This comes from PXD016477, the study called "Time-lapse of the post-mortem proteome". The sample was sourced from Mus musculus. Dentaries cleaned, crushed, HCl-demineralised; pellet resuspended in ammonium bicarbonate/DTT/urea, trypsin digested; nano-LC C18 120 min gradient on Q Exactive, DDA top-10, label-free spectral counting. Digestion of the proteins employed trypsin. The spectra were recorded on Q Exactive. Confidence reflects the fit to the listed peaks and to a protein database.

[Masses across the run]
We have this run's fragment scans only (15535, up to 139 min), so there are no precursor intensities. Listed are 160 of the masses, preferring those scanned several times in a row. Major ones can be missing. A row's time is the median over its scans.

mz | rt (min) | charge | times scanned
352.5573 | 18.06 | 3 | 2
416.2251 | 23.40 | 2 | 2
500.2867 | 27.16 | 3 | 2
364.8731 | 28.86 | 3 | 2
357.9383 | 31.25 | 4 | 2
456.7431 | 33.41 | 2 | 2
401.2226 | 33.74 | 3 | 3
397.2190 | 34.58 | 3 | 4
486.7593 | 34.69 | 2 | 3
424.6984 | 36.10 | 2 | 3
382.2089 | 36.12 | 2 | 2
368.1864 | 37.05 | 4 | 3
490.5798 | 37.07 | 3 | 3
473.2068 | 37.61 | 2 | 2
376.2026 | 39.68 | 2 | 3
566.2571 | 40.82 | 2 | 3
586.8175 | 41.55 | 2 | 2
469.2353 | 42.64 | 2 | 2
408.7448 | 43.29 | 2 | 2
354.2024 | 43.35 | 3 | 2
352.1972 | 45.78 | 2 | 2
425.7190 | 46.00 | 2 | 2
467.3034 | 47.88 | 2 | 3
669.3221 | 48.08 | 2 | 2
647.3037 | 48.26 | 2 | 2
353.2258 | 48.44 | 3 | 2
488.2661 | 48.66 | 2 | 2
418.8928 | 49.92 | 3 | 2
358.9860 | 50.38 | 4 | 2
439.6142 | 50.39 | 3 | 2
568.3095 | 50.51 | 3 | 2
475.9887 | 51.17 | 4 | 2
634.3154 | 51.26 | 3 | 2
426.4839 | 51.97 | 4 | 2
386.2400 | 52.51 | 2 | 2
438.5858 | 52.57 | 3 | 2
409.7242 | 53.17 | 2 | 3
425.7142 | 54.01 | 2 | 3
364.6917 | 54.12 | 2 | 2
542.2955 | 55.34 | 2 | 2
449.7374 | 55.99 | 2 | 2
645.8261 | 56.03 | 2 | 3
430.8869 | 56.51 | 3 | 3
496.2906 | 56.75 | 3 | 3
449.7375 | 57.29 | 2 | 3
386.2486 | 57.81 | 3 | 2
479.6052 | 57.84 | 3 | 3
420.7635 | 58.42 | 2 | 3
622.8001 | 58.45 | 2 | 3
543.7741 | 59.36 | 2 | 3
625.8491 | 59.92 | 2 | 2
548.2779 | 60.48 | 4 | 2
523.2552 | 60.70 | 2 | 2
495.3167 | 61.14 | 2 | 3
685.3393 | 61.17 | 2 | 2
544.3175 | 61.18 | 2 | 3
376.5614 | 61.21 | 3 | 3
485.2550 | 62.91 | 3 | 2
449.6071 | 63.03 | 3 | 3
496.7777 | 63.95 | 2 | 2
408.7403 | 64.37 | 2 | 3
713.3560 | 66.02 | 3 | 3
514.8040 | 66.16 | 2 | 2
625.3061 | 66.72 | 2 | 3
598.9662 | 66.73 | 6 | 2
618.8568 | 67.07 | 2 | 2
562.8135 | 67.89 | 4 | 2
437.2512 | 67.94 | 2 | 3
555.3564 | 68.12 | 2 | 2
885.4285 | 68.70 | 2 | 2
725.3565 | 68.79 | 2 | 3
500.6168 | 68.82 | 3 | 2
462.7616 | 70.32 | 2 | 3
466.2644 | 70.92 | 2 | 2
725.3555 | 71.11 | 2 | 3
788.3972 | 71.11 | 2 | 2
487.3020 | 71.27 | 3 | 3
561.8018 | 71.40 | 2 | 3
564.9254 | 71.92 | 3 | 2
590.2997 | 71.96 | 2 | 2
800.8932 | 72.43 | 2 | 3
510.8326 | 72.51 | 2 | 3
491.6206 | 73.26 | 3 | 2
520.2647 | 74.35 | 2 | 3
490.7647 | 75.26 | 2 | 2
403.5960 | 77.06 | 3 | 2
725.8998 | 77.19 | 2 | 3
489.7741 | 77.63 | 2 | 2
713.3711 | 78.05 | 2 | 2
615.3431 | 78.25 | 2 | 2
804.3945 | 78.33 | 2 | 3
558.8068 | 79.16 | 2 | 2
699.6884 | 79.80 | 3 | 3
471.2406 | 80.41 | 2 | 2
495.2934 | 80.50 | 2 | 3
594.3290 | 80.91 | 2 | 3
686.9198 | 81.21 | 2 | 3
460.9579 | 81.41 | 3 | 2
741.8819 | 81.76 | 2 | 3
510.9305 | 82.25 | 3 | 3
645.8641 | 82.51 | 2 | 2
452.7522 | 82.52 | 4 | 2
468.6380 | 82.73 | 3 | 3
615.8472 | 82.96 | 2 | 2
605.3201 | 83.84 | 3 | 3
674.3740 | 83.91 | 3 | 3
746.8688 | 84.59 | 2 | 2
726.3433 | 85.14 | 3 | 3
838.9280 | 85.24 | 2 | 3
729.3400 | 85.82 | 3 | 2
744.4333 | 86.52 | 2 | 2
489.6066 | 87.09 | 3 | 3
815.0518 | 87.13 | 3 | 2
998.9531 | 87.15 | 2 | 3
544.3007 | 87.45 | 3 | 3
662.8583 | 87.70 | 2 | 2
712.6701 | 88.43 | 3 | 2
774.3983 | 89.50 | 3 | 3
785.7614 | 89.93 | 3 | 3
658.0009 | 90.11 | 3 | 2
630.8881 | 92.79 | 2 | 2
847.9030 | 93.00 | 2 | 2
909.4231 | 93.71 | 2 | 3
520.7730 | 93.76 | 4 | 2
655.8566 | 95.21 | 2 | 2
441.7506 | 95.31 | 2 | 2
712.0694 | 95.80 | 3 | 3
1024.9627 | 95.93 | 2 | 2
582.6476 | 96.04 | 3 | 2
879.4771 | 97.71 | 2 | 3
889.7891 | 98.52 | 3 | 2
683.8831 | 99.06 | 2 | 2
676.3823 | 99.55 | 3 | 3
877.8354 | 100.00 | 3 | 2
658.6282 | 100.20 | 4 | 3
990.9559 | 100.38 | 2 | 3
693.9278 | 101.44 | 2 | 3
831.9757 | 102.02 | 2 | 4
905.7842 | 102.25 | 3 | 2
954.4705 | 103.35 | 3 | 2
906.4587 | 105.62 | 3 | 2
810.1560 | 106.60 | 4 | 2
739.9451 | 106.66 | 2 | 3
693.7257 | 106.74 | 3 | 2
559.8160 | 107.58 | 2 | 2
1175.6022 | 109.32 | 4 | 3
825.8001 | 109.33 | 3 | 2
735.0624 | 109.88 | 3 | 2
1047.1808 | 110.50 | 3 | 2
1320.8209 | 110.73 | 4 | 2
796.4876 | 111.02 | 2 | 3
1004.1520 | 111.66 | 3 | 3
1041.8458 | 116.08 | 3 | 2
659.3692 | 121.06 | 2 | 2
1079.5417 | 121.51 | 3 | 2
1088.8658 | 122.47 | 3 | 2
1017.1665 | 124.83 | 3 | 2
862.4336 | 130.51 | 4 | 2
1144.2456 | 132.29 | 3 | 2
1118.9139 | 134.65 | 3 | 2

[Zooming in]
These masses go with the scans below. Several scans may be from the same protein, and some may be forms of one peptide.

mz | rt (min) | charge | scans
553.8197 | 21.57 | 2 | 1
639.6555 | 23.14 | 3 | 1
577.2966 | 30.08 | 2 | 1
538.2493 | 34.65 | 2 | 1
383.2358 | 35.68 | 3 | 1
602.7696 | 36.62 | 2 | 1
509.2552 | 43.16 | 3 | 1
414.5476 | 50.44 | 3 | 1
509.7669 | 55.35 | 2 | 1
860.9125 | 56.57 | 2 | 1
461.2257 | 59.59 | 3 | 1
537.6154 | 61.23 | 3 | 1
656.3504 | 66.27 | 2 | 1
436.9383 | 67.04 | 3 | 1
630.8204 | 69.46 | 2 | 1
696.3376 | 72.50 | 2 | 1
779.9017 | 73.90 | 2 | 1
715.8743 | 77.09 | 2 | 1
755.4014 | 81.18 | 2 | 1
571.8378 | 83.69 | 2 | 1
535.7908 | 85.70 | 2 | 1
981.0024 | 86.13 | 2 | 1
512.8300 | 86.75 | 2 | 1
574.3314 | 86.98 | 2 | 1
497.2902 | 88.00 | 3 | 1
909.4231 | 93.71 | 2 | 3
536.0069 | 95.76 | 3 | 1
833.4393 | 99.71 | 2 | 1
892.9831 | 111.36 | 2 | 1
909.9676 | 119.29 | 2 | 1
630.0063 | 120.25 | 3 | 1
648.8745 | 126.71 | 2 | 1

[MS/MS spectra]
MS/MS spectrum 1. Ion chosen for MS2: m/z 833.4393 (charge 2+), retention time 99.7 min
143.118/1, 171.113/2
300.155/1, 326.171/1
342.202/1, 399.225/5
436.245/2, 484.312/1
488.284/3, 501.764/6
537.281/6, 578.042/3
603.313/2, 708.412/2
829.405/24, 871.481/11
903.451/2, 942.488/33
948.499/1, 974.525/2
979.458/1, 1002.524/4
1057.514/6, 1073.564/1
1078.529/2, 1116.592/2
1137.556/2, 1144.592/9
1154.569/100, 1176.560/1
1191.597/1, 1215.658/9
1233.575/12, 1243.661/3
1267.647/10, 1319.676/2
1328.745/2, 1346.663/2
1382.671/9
Peak assignments:
143.118,a2
171.113,b2
326.171,int. DLP
342.202,int. LDL
399.225,b4
488.284,y4
603.313,y5
829.405,y7
942.488,y8
1057.514,y9
1137.556,y10-NH3
1154.569,y10
1267.647,y11
1382.671,y12
Best hit: AVLDLPDLPEDELAR
Posterior probability: 99%

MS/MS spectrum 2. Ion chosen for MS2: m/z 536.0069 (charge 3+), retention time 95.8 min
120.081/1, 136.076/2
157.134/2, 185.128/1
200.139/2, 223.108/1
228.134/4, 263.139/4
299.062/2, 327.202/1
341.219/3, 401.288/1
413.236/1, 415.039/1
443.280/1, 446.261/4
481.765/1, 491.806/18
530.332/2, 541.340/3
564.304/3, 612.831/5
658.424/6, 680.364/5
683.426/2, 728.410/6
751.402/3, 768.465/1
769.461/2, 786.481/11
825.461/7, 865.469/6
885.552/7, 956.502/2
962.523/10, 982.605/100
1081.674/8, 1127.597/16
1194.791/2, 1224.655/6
Peak assignments:
157.134,a2
185.128,b2
200.139,int. LN-CO
228.134,int. LN
327.202,int. NLV
341.219,int. LLN
401.288,y3
443.280,y7²⁺
491.806,y8²⁺
530.332,y4
541.340,y9²⁺
658.424,y5
769.461,y6-NH3
786.481,y6
885.552,y7
982.605,y8
1081.674,y9
Best hit: ALLNLVPVQKELLR
Posterior probability: 99%

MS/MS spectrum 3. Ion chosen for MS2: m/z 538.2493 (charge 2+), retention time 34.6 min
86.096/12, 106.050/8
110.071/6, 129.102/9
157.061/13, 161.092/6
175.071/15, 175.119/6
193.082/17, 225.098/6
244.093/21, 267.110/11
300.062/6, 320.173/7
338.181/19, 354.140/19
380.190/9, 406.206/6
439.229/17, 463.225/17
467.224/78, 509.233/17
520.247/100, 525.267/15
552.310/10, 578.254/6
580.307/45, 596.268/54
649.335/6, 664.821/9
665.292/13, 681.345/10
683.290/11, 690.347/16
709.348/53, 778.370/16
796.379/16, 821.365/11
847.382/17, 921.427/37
Peak assignments:
86.096,L/I immonium
106.050,y1
110.071,H immonium
175.071,y2-H2O
193.082,y2
320.173,b3-H2O
338.181,b3
354.140,int. SHE
380.190,int. HEL
439.229,a4
467.224,b4
509.233,int. HELE
552.310,a5
580.307,b5
709.348,b6
778.370,b7-H2O
796.379,b7
Best hit: ISHELESSSS
Posterior probability: 99%

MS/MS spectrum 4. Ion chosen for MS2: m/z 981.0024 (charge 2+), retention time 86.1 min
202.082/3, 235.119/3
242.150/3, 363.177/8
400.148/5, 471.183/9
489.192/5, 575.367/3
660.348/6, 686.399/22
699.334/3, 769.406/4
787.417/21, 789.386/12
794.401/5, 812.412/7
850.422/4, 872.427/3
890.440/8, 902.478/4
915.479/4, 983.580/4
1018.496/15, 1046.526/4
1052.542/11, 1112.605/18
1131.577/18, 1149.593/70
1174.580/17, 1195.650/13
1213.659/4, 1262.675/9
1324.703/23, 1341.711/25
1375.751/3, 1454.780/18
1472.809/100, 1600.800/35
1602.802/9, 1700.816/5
Peak assignments:
202.082,b3
235.119,int. PH
242.150,y2-H2O
363.177,int. PHQ
471.183,b6-H2O
489.192,b6
660.348,int. PHQPSL
686.399,int. PLLPHQ
699.334,b8
769.406,y7-H2O
787.417,y7
794.401,b9-H2O
812.412,b9
915.479,y8
1046.526,b11
1052.542,y9
1131.577,y10-H2O
1149.593,y10
1174.580,b12
1262.675,y11
1375.751,y12
1454.780,y13-H2O
1472.809,y13
1600.800,b16
Best hit: SGGASEPLLPHQPSLETQL
Posterior probability: 99%

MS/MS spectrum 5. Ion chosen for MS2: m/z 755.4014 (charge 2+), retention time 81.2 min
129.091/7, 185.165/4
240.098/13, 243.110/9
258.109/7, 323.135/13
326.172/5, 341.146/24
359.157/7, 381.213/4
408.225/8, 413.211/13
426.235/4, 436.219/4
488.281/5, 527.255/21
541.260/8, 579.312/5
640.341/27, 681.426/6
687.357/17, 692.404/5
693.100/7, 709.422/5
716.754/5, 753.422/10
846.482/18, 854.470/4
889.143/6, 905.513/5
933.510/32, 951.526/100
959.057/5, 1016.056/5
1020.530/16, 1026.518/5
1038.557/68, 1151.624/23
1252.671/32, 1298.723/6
Peak assignments:
240.098,b2-H2O
243.110,y2
258.109,b2
341.146,b3-H2O
359.157,b3
413.211,y4
527.255,y5
541.260,b5-H2O
640.341,y6
753.422,y7
854.470,y8
933.510,y9-H2O
951.526,y9
1020.530,y10-H2O
1038.557,y10
1151.624,y11
1252.671,y12
Best hit: EQTLSPTIINGLHS
Posterior probability: 99%

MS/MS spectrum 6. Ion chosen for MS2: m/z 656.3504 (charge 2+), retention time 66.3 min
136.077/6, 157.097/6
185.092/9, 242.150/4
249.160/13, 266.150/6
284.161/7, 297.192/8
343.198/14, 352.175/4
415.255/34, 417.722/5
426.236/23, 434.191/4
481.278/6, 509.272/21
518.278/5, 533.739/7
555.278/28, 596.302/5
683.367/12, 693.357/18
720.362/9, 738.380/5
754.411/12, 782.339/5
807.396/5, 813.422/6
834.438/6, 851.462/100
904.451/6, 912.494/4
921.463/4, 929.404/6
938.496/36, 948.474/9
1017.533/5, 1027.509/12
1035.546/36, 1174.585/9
Peak assignments:
136.077,Y immonium
157.097,int. PS-CO
185.092,int. PS
249.160,a2
297.192,int. PAK
343.198,y3
417.722,y8-NH3²⁺
426.236,y8²⁺
481.278,int. PSPAK
509.272,y10-H2O²⁺
518.278,y10²⁺
555.278,y5
683.367,y6
754.411,y7
834.438,y8-NH3
851.462,y8
921.463,y9-NH3
938.496,y9
1017.533,y10-H2O
1035.546,y10
Best hit: YLPSPAKPDPNL
Posterior probability: 99%

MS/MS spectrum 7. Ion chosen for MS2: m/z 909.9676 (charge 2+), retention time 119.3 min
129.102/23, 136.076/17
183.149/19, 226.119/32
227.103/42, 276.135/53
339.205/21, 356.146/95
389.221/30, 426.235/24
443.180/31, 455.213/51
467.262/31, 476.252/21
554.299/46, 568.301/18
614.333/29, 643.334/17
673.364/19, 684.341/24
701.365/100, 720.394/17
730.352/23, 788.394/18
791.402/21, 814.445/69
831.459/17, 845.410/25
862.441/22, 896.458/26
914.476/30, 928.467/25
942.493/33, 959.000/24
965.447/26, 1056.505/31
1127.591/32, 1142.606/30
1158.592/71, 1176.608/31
Peak assignments:
276.135,b2
339.205,int. PQL
356.146,int. PEE
389.221,b3
426.235,int. QISP
443.180,int. SPEE
455.213,int. PEEV
467.262,int. PQLQ
476.252,b4
568.301,int. PEEVL
614.333,int. PQLQF
643.334,y6
673.364,a6
684.341,b6-NH3
701.365,b6
730.352,y7
814.445,b7
942.493,b8
1158.592,b10-H2O
1176.608,b10
Best hit: FQISPQLQFSPEEVLG
Posterior probability: 99%

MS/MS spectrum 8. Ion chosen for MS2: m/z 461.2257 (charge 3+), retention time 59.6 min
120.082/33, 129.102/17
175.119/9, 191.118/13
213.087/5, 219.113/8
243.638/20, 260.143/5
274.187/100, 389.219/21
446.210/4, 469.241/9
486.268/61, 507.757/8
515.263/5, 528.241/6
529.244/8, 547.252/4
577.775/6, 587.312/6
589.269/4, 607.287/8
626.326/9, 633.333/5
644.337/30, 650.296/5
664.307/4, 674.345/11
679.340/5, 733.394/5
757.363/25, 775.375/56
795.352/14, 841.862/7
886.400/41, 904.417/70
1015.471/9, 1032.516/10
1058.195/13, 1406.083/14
Peak assignments:
120.082,F immonium
175.119,y1
191.118,a2
213.087,int. PD
219.113,b2
243.638,y4²⁺
260.143,int. MK
274.187,y2
389.219,y3
446.210,int. KEMG
469.241,y4-NH3
486.268,y4
507.757,y9-H2O²⁺
587.312,y5
607.287,b5
626.326,y6-H2O
644.337,y6
757.363,y7-H2O
775.375,y7
795.352,b7
886.400,y8-H2O
904.417,y8
1032.516,y9
Best hit: FAMKEMGTPDVR
Posterior probability: 99%

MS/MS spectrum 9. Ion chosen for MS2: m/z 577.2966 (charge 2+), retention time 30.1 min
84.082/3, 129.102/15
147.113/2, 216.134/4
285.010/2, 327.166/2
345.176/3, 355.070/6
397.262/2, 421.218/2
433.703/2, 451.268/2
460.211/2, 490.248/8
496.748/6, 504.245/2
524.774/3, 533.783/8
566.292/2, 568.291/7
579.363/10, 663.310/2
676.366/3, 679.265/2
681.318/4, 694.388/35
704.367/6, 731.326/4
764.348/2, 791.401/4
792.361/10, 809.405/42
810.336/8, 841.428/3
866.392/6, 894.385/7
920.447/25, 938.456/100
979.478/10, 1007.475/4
Peak assignments:
84.082,K-NH3 immonium
129.102,y1-H2O
147.113,y1
216.134,b2
327.166,b3-H2O
345.176,b3
460.211,b4
504.245,b8²⁺
524.774,y8-H2O²⁺
533.783,y8²⁺
568.291,precursor-H2O²⁺
579.363,y4
676.366,y5-H2O
694.388,y5
731.326,b6
791.401,y6-H2O
809.405,y6
894.385,b7
920.447,y7-H2O
938.456,y7
979.478,a8
1007.475,b8
Best hit: SKEDDRYLK
Posterior probability: 99%

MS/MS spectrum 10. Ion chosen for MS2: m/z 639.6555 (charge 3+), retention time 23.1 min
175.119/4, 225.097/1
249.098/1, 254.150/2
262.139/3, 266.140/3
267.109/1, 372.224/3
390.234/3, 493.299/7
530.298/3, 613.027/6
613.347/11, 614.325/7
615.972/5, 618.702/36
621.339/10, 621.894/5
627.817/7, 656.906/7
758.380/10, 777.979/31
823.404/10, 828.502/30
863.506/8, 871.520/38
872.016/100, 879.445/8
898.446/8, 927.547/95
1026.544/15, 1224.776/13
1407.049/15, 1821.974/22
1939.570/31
Peak assignments:
254.150,b3-H2O
262.139,y2
372.224,y3-H2O
390.234,y3
614.325,y5
758.380,y12²⁺
879.445,y14²⁺
898.446,y7
1026.544,y8
Best hit: ASLEHQSHKFHSHKDK with an M+1 precursor
Posterior probability: 90%

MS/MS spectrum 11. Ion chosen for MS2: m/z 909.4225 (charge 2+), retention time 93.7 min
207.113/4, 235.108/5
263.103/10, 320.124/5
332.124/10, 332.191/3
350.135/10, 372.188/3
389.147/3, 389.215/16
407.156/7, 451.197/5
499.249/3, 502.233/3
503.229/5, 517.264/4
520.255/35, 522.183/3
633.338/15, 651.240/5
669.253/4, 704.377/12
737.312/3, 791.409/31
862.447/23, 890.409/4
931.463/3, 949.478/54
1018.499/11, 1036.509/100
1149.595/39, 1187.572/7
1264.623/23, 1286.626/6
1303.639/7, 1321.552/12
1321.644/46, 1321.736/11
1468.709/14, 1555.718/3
Peak assignments: nothing assigned
Best hit: unassigned

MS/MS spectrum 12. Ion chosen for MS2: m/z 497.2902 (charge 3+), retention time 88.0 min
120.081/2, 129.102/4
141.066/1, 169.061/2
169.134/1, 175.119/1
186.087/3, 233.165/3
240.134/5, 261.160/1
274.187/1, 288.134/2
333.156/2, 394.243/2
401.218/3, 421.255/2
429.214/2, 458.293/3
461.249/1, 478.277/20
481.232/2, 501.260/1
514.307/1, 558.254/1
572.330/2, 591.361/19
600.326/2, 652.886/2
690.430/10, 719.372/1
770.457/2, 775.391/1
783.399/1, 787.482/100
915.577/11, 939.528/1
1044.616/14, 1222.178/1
Peak assignments:
120.081,F immonium
169.061,b2-NH3
175.119,y1
186.087,b2
233.165,int. FL-CO
261.160,int. FL
274.187,y2
333.156,b3
394.243,y7²⁺
421.255,y3
429.214,b4-NH3
458.293,y8²⁺
461.249,y4-NH3
478.277,y4
558.254,b5-NH3
591.361,y5
600.326,b11-NH3²⁺
652.886,y11²⁺
690.430,y6
770.457,y7-NH3
783.399,b7-NH3
787.482,y7
915.577,y8
1044.616,y9
Best hit: ANFLEKPVLGFVR
Posterior probability: 99%

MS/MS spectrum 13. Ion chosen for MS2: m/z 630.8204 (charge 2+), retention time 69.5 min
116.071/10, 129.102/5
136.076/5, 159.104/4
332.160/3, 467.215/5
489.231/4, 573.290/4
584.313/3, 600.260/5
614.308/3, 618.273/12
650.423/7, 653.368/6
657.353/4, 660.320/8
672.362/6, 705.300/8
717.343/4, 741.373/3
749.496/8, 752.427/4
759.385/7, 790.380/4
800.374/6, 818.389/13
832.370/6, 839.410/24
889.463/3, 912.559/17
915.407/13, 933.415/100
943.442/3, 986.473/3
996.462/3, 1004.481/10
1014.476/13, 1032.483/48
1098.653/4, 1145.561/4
Peak assignments:
116.071,y1
467.215,b9²⁺
489.231,b5
573.290,b11²⁺
600.260,b6-H2O
618.273,b6
705.300,b7
800.374,b8-H2O
818.389,b8
915.407,b9-H2O
933.415,b9
1014.476,b10-H2O
1032.483,b10
1145.561,b11
Best hit: SGESKESLDVIP
Posterior probability: 99%

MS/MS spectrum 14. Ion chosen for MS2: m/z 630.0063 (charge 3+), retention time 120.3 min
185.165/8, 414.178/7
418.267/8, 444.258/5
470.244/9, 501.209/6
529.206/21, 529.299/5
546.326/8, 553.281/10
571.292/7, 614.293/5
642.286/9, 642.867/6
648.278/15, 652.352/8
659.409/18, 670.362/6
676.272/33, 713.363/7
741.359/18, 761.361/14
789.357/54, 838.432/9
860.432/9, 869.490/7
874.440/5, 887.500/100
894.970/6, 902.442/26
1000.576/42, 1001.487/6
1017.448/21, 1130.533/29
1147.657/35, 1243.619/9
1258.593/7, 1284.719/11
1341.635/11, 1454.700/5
Peak assignments:
185.165,a2
414.178,int. FEH
418.267,y4
444.258,y8²⁺
470.244,int. PMLQ
529.206,int. DFEH
529.299,y5-NH3
546.326,y5
571.292,int. PMLQT
642.867,y11²⁺
659.409,y6
670.362,int. PMLQTV
713.363,a6
741.359,b6
838.432,y14²⁺
869.490,y8-H2O
887.500,y8
894.970,y15²⁺
1147.657,y10
1284.719,y11
Best hit: VLDFEHFLPMLQTVAK
Posterior probability: 99%

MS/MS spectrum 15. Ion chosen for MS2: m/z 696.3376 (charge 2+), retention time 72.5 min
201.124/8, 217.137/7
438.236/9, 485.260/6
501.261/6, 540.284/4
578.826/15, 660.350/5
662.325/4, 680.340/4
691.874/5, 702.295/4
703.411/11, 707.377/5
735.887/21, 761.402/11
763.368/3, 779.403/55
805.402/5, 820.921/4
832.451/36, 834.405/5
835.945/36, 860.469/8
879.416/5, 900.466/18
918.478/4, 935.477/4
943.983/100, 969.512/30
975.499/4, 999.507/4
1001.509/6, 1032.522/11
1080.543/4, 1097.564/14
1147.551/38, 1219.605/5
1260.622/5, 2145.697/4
Peak assignments:
201.124,y2-NH3
217.137,a2
660.350,y6
761.402,y7
860.469,y8
975.499,y9
1032.522,y10
1147.551,y11
1260.622,y12
Best hit: MLDGDVTDVVEAK
Posterior probability: 99%

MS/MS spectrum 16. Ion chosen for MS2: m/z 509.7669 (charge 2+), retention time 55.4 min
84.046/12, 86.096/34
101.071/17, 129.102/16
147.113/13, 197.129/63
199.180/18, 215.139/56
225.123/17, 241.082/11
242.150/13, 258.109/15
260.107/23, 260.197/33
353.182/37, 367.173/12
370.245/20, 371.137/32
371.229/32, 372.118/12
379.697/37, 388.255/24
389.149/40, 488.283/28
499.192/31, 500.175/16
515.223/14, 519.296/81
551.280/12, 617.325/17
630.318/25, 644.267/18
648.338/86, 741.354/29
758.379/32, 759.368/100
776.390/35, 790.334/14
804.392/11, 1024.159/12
Peak assignments:
86.096,L/I immonium
101.071,Q immonium
129.102,y1-H2O
147.113,y1
215.139,a2
225.123,b2-H2O
242.150,int. LQ
258.109,int. QE
260.107,int. MQ
260.197,y2
353.182,b3-H2O
370.245,y3-H2O
371.137,int. QEM-H2O
371.229,y3-NH3
379.697,y6-H2O²⁺
388.255,y3
389.149,int. QEM
519.296,y4
648.338,y5
758.379,y6-H2O
759.368,y6-NH3
776.390,y6
Best hit: ELQEMQLK
Posterior probability: 99%

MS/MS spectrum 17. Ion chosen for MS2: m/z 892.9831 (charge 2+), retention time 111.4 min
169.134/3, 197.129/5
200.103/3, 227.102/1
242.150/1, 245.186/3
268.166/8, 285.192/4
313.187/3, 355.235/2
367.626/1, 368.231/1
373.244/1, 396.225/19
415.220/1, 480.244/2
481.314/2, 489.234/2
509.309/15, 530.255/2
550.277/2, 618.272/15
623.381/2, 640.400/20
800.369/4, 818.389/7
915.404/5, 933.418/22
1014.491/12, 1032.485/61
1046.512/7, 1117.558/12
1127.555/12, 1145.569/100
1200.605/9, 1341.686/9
Relative to scan 13, this peptide measures about 524.33 Da heavier. The peaks in common include that scan's b5, b6, b8, b9, b10 and b11. Moved by the same mass: scan 13's y1 to 640.400 (y6 here).
Peak assignments:
169.134,int. PV-CO
197.129,int. PV
200.103,int. AQ
242.150,int. QL
245.186,y2
268.166,int. PVA
313.187,int. AQL
355.235,y3-H2O
373.244,y3
396.225,int. PVAQ
415.220,int. SLDV
489.234,b5
509.309,int. PVAQL
618.272,b6
623.381,y6-NH3
640.400,y6
800.369,b8-H2O
818.389,b8
915.404,b9-H2O
933.418,b9
1032.485,b10
1127.555,b11-H2O
1145.569,b11
1341.686,b13
Best hit: SGESKESLDVIPVAQLL
Posterior probability: 99%

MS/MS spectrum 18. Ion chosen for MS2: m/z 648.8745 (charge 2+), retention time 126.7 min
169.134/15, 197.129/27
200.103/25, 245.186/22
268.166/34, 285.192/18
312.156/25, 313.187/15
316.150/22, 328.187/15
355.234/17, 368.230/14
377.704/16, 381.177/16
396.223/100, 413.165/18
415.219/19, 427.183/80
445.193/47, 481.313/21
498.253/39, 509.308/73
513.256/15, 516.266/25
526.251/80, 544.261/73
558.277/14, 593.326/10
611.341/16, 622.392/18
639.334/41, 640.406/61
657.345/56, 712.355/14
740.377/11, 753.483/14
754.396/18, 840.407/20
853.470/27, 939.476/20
Against scan 17, this peptide measures about 488.22 Da lighter. Shared peaks include that scan's y2 and y6. Moved by the same mass: scan 17's b9 to 445.193 (b4 here), b10 to 544.261 (b5 here), b11 to 657.345 (b6 here), b13 to 853.470 (b8 here).
Peak assignments:
169.134,int. PV-CO
197.129,int. PV
200.103,int. AQ
245.186,y2
268.166,int. PVA
312.156,b3-H2O
313.187,int. AQL
316.150,int. SLD
328.187,int. LDV
355.234,y3-H2O
396.223,int. PVAQ
415.219,int. SLDV
427.183,b4-H2O
445.193,b4
509.308,int. PVAQL
516.266,a5
526.251,b5-H2O
544.261,b5
639.334,b6-H2O
640.406,y6
657.345,b6
753.483,y7
754.396,b7
853.470,b8
Best hit: ESLDVIPVAQLL
Posterior probability: 99%

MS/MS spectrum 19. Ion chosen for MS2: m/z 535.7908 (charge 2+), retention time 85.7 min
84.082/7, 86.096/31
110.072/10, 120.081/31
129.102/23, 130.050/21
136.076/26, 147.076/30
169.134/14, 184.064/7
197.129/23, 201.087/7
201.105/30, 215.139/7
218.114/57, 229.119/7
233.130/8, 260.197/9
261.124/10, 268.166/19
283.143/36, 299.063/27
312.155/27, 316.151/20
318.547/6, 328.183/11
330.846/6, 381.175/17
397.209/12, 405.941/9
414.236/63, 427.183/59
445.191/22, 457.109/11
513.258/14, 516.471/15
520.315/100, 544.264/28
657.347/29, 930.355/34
Relative to scan 18, this peptide measures about 226.17 Da lighter. Recurring here: that scan's b4, b5 and b6. Moved by the same mass: that scan's y6 to 414.236 (y4 here).
Peak assignments:
86.096,L/I immonium
130.050,y1-NH3
147.076,y1
169.134,int. PV-CO
197.129,int. PV
201.087,y2-NH3
218.114,y2
229.119,int. LD
268.166,int. PVA
312.155,b3-H2O
316.151,int. SLD
397.209,y4-NH3
414.236,y4
427.183,b4-H2O
445.191,b4
544.264,b5
657.347,b6
Best hit: ESLDVIPVAQ
Posterior probability: 99%

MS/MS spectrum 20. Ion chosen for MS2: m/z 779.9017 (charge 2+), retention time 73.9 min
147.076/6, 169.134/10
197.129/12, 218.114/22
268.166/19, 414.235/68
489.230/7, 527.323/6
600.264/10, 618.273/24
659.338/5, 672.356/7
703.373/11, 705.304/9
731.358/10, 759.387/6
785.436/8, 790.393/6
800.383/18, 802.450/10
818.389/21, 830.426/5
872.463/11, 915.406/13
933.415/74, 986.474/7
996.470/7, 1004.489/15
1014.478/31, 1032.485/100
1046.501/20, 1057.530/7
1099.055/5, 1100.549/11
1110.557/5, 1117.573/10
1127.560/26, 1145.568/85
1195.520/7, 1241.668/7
Relative to scan 17, this peptide measures about 226.16 Da lighter. The peaks in common include that scan's b5, b6, b8, b9, b10 and b11. Moved by the same mass: that scan's y3 to 147.076 (y1 here), y6 to 414.235 (y4 here).
Peak assignments:
147.076,y1
169.134,int. PV-CO
197.129,int. PV
218.114,y2
268.166,int. PVA
414.235,y4
489.230,b5
527.323,y5
600.264,b6-H2O
618.273,b6
705.304,b7
790.393,a8
800.383,b8-H2O
818.389,b8
915.406,b9-H2O
933.415,b9
1004.489,a10
1014.478,b10-H2O
1032.485,b10
1117.573,a11
1127.560,b11-H2O
1145.568,b11
Best hit: SGESKESLDVIPVAQ
Posterior probability: 99%

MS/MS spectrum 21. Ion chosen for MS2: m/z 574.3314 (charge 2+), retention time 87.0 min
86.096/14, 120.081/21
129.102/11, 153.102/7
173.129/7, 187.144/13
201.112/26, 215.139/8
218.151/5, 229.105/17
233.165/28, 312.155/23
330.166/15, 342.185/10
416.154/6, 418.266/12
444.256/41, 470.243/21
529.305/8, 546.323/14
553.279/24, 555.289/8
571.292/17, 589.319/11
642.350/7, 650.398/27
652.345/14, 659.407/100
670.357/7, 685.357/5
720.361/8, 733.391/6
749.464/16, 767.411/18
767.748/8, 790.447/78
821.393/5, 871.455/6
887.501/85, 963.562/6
Compared with scan 14, this peptide measures about 740.35 Da lighter. Recurring here: that scan's y4, y5, y6, y8 and y8²⁺.
Peak assignments:
86.096,L/I immonium
120.081,F immonium
129.102,y1-H2O
218.151,y2
233.165,a2
342.185,int. LPM
418.266,y4
444.256,y8²⁺
470.243,int. PMLQ
529.305,y5-NH3
546.323,y5
571.292,int. PMLQT
659.407,y6
670.357,int. PMLQTV
790.447,y7
887.501,y8
Best hit: FLPMLQTVAK
Posterior probability: 99%

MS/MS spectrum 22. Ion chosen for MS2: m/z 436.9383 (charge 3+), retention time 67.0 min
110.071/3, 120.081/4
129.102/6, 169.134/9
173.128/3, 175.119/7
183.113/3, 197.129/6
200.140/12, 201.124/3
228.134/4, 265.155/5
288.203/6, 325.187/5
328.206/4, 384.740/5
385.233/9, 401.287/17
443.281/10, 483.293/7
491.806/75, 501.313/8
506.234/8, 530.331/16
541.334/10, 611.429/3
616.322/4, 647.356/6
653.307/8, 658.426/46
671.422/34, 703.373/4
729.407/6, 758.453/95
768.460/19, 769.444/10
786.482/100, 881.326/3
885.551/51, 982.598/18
Relative to scan 2, the neutral mass is about 297.21 Da lighter. Shared peaks include scan 2's y3, y4, y5, y6, y7, y7²⁺, y8 and y8²⁺.
Peak assignments:
169.134,int. VP-CO
175.119,y1
197.129,int. VP
200.140,a2
228.134,b2
288.203,y2
325.187,int. PVQ
328.206,y8³⁺
384.740,y6-H2O²⁺
385.233,y6-NH3²⁺
401.287,y3
443.281,y7²⁺
483.293,y8-NH3²⁺
491.806,y8²⁺
530.331,y4
658.426,y5
786.482,y6
885.551,y7
982.598,y8
Best hit: NLVPVQKELLR
Posterior probability: 99%

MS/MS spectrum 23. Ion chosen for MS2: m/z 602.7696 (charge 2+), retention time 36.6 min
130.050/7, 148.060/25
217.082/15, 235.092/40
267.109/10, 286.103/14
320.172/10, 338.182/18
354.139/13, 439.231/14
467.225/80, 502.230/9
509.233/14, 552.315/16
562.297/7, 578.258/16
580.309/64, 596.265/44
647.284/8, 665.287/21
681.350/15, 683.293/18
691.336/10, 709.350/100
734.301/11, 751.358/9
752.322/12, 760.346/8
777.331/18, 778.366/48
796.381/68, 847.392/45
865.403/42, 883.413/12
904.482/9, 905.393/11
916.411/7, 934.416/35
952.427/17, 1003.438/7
Against scan 3, this peptide measures about 129.04 Da heavier. Recurring here: scan 3's b3, b4, b5, b6 and b7. Moved by the same mass: scan 3's y1 to 235.092 (y2 here).
Peak assignments:
130.050,y1-H2O
148.060,y1
217.082,y2-H2O
235.092,y2
267.109,int. HE
320.172,b3-H2O
338.182,b3
354.139,int. SHE
439.231,a4
467.225,b4
509.233,int. HELE
552.315,a5
562.297,b5-H2O
580.309,b5
691.336,b6-H2O
709.350,b6
778.366,b7-H2O
796.381,b7
865.403,b8-H2O
883.413,b8
952.427,b9-H2O
Best hit: ISHELESSSSE
Posterior probability: 99%

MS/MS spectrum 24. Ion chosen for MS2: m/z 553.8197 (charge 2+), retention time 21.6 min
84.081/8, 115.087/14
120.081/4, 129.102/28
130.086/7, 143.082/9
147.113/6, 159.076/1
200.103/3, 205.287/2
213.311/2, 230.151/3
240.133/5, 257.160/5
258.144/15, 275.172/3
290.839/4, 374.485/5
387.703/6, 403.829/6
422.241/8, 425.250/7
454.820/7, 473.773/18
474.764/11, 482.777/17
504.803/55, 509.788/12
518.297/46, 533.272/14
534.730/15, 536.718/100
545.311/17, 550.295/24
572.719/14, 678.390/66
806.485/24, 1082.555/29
Peak assignments:
84.081,K-NH3 immonium
115.087,a2
120.081,F immonium
129.102,y1-H2O
130.086,y1-NH3
143.082,b2
147.113,y1
159.076,int. GT
200.103,b3
230.151,int. TK
257.160,y2-H2O
258.144,y2-NH3
275.172,y2
422.241,y3
473.773,y8-H2O²⁺
482.777,y8²⁺
509.788,y9-NH3²⁺
518.297,y9²⁺
533.272,y4-NH3
545.311,precursor-NH3²⁺
550.295,y4
678.390,y5
806.485,y6
Best hit: AAGTKKQFQK
Posterior probability: 99%

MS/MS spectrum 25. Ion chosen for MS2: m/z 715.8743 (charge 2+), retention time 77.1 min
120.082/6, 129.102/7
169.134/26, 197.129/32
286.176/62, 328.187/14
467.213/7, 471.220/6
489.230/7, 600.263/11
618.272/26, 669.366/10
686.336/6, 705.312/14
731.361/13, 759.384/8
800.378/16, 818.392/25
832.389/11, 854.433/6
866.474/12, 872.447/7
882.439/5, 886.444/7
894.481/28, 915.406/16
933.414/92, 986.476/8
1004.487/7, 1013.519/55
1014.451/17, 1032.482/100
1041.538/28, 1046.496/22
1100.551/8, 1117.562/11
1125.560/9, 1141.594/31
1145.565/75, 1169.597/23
Against scan 20, the neutral mass is about 128.05 Da lighter. Recurring here: scan 20's b5, b6, b7, b8, b9, b10 and b11. Shifted by that mass: scan 20's y4 to 286.176 (y3 here).
Peak assignments:
169.134,int. PV-CO
197.129,int. PV
286.176,y3
328.187,int. LDV
467.213,b9²⁺
471.220,b5-H2O
489.230,b5
600.263,b6-H2O
618.272,b6
705.312,b7
800.378,b8-H2O
818.392,b8
915.406,b9-H2O
933.414,b9
1004.487,a10
1032.482,b10
1145.565,b11
Best hit: SGESKESLDVIPVA
Posterior probability: 99%

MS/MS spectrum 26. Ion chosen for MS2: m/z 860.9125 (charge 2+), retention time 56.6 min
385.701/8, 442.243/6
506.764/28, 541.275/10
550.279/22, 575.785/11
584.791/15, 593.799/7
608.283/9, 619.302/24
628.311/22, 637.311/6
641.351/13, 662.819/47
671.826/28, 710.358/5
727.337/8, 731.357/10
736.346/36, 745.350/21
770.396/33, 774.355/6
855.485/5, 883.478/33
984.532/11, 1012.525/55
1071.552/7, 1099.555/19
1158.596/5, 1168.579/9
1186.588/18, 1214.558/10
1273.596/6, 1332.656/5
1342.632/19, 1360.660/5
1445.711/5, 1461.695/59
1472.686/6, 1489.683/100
Peak assignments:
442.243,b7²⁺
506.764,b8²⁺
541.275,b9-H2O²⁺
550.279,b9²⁺
584.791,b10-H2O²⁺
593.799,b10²⁺
628.311,b11-H2O²⁺
637.311,b11²⁺
641.351,b5
671.826,b12-H2O²⁺
736.346,b13-H2O²⁺
745.350,b13²⁺
770.396,b6
855.485,a7
883.478,b7
984.532,a8
1012.525,b8
1071.552,a9
1099.555,b9
1158.596,a10
1168.579,b10-H2O
1186.588,b10
1332.656,a12
1342.632,b12-H2O
1360.660,b12
1461.695,a13
1489.683,b13
Best hit: FRISHELESSSSEVN
Posterior probability: 99%

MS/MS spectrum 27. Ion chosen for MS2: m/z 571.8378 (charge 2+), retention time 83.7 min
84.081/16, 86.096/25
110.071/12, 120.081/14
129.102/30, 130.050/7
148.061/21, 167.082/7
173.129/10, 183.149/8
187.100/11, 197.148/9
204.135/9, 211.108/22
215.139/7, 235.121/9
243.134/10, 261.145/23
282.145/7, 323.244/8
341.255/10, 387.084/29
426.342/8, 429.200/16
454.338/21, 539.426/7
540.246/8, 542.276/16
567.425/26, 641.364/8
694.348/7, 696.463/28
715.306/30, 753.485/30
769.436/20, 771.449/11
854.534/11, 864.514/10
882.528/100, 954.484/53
Peak assignments:
84.081,K-NH3 immonium
86.096,L/I immonium
130.050,y1-H2O
148.061,y1
243.134,y2-H2O
261.145,y2
323.244,b3-H2O
341.255,b3
426.342,a4
429.200,y4-H2O
454.338,b4
539.426,a5
567.425,b5
696.463,b6
753.485,b7
854.534,a8
864.514,b8-H2O
882.528,b8
Best hit: KLVILEGELE
Posterior probability: 99%

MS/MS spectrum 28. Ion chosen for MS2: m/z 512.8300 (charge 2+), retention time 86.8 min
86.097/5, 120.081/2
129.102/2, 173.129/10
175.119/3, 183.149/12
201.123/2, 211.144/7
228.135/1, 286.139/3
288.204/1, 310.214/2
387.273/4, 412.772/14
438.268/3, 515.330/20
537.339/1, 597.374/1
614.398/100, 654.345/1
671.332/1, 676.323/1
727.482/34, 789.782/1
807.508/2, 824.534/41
Peak assignments:
86.097,L/I immonium
173.129,a2
175.119,y1
183.149,int. IP-CO
201.123,b2
211.144,int. IP
228.135,int. VQ
288.204,y2
310.214,int. PIV
387.273,y3
412.772,y7²⁺
438.268,int. PIVQ
515.330,y4
537.339,int. PIVQV
597.374,y5-NH3
614.398,y5
727.482,y6
807.508,y7-NH3
824.534,y7
Best hit: SIPIVQVLR
Posterior probability: 99%

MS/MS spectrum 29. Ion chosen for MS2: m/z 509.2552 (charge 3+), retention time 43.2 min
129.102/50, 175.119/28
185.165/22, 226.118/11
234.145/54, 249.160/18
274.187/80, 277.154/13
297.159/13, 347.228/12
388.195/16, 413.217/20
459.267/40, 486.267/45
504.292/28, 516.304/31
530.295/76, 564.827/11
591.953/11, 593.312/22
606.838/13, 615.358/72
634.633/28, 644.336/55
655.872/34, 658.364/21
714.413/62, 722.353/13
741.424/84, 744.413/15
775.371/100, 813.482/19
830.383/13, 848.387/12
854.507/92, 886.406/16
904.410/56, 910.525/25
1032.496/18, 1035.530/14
Compared with scan 8, the neutral mass is about 144.09 Da heavier. Recurring here: scan 8's y1, y2, y4, y6, y7, y8 and y9.
Peak assignments:
175.119,y1
274.187,y2
388.195,y7²⁺
486.267,y4
644.336,y6
775.371,y7
886.406,y8-H2O
904.410,y8
1032.496,y9
Best hit: KFAM[+15.9949]KEMGTPDVR
Posterior probability: 99%

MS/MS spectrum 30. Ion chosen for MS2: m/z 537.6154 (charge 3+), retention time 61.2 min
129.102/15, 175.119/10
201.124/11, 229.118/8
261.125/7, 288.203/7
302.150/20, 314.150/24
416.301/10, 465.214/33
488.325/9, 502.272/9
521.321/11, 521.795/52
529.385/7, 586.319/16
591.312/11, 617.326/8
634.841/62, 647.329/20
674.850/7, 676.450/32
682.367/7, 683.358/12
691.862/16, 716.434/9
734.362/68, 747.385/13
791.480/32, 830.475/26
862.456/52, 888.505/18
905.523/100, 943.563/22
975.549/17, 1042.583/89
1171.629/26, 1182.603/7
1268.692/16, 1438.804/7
Peak assignments:
175.119,y1
201.124,a2
229.118,b2
288.203,y2
416.301,y3
521.795,y8²⁺
529.385,y4
586.319,y9²⁺
634.841,y10²⁺
676.450,y5
683.358,y11-NH3²⁺
691.862,y11²⁺
747.385,y12-H2O²⁺
791.480,y6
888.505,y7-NH3
905.523,y7
1042.583,y8
1171.629,y9
1268.692,y10
Best hit: VENPEHNDFLKLR
Posterior probability: 99%

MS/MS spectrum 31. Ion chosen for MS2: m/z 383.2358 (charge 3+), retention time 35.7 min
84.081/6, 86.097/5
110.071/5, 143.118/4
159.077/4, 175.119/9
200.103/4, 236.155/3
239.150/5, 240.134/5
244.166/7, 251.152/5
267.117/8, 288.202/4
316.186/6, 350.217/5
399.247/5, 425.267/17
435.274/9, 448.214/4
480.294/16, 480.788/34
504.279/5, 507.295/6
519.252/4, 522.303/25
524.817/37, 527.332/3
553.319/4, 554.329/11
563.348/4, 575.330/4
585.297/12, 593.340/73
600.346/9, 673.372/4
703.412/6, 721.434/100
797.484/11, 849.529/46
Peak assignments:
84.081,K-NH3 immonium
86.097,L/I immonium
143.118,a2
159.077,int. AS
175.119,y1
200.103,int. AQ
288.202,y2
425.267,y7²⁺
435.274,y3
480.294,y8-H2O²⁺
480.788,y8-NH3²⁺
522.303,y4
524.817,y9²⁺
575.330,y5-H2O
593.340,y5
721.434,y6
849.529,y7
Best hit: VAQKKASFLR
Posterior probability: 99%

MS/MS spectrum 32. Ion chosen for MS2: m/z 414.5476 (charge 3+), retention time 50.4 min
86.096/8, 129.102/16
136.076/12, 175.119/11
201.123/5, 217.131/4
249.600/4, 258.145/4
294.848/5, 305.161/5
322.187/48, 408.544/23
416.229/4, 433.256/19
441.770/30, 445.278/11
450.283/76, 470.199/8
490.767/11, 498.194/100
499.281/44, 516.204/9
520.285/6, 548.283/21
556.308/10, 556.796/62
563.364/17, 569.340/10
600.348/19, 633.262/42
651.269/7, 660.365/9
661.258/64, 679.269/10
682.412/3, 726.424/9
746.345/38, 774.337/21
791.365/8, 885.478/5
Peak assignments:
86.096,L/I immonium
136.076,Y immonium
175.119,y1
217.131,y3-NH3²⁺
249.600,b4-H2O²⁺
294.848,y6³⁺
305.161,y2-NH3
322.187,y2
408.544,precursor-H2O³⁺
433.256,y3-NH3
441.770,y6²⁺
450.283,y3
490.767,y7-NH3²⁺
498.194,b4-H2O
499.281,y7²⁺
516.204,b4
548.283,y8-NH3²⁺
556.796,y8²⁺
563.364,y4
651.269,a5
661.258,b5-H2O
679.269,b5
726.424,y5
774.337,b6-H2O
Best hit: EDDRYLKFR
Posterior probability: 99%

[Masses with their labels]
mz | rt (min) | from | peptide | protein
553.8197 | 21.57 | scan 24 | AAGTKKQFQK | Rps11
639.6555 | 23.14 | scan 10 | ASLEHQSHKFHSHKDK with an M+1 precursor | Spp1
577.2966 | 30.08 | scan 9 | SKEDDRYLK | Spp1
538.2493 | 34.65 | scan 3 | ISHELESSSS | Spp1
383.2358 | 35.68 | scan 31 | VAQKKASFLR | Rpl5
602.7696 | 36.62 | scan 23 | ISHELESSSSE | Spp1
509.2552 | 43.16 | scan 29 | KFAM[+15.9949]KEMGTPDVR | Rpl31
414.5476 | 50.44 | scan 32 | EDDRYLKFR | Spp1
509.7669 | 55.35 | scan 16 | ELQEMQLK | Tpm2
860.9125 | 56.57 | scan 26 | FRISHELESSSSEVN | Spp1
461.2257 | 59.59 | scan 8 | FAMKEMGTPDVR | Rpl31
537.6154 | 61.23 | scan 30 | VENPEHNDFLKLR | Septin2
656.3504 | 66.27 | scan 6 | YLPSPAKPDPNL | Slc4a1
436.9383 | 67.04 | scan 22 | NLVPVQKELLR | Slc4a1
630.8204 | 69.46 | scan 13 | SGESKESLDVIP | Spp1
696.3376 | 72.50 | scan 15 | MLDGDVTDVVEAK | Pcsk6
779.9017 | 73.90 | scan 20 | SGESKESLDVIPVAQ | Spp1
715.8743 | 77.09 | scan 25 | SGESKESLDVIPVA | Spp1
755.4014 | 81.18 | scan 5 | EQTLSPTIINGLHS | Sec31a
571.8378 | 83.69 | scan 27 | KLVILEGELE | Tpm2
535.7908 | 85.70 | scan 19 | ESLDVIPVAQ | Spp1
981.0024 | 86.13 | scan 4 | SGGASEPLLPHQPSLETQL | Slc4a1
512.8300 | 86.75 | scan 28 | SIPIVQVLR | Pcsk6
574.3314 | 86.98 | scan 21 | FLPMLQTVAK | Myl6
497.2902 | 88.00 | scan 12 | ANFLEKPVLGFVR | Slc4a1
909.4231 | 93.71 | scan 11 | unknown | -
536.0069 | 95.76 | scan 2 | ALLNLVPVQKELLR | Slc4a1
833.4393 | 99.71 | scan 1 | AVLDLPDLPEDELAR | Hyou1
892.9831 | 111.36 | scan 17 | SGESKESLDVIPVAQLL | Spp1
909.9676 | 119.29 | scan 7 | FQISPQLQFSPEEVLG | Hyou1
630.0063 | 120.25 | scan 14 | VLDFEHFLPMLQTVAK | Myl6
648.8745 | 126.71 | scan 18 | ESLDVIPVAQLL | Spp1

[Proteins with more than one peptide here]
- Scans 1 and 7: 2 peptides of Hypoxia up-regulated protein 1 (Hyou1, Q9JKR6). These scans cover residues 136-151 and 704-718 of its 999 residues.
- Scans 2, 4, 6, 12 and 22: 5 peptides of Band 3 anion transport protein (Slc4a1, P04919). These scans cover residues 195-213, 247-259, 344-357 and 360-371 of its 929 residues.
- Scans 3, 9, 10, 13, 17, 18, 19, 20, 23, 25, 26 and 32: 12 peptides of Osteopontin (Spp1, P10923). These scans cover residues 180-196, 249-264 and 271-294 of its 294 residues.
- Scans 8 and 29: 2 peptides of Large ribosomal subunit protein eL31 (Rpl31, P62900). These scans cover residues 51-63 of its 125 residues.
- Scans 14 and 21: 2 peptides of Myosin light polypeptide 6 (Myl6, Q60605). These scans cover residues 64-79 of its 151 residues.
- Scans 15 and 28: 2 peptides of Proprotein convertase subtilisin/kexin type 6 (Pcsk6, F6XJP7). These scans cover residues 268-280 and 502-510 of its 959 residues.
- Scans 16 and 27: 2 peptides of Tropomyosin beta chain (Tpm2, P58774). These scans cover residues 142-149 and 168-177 of its 284 residues.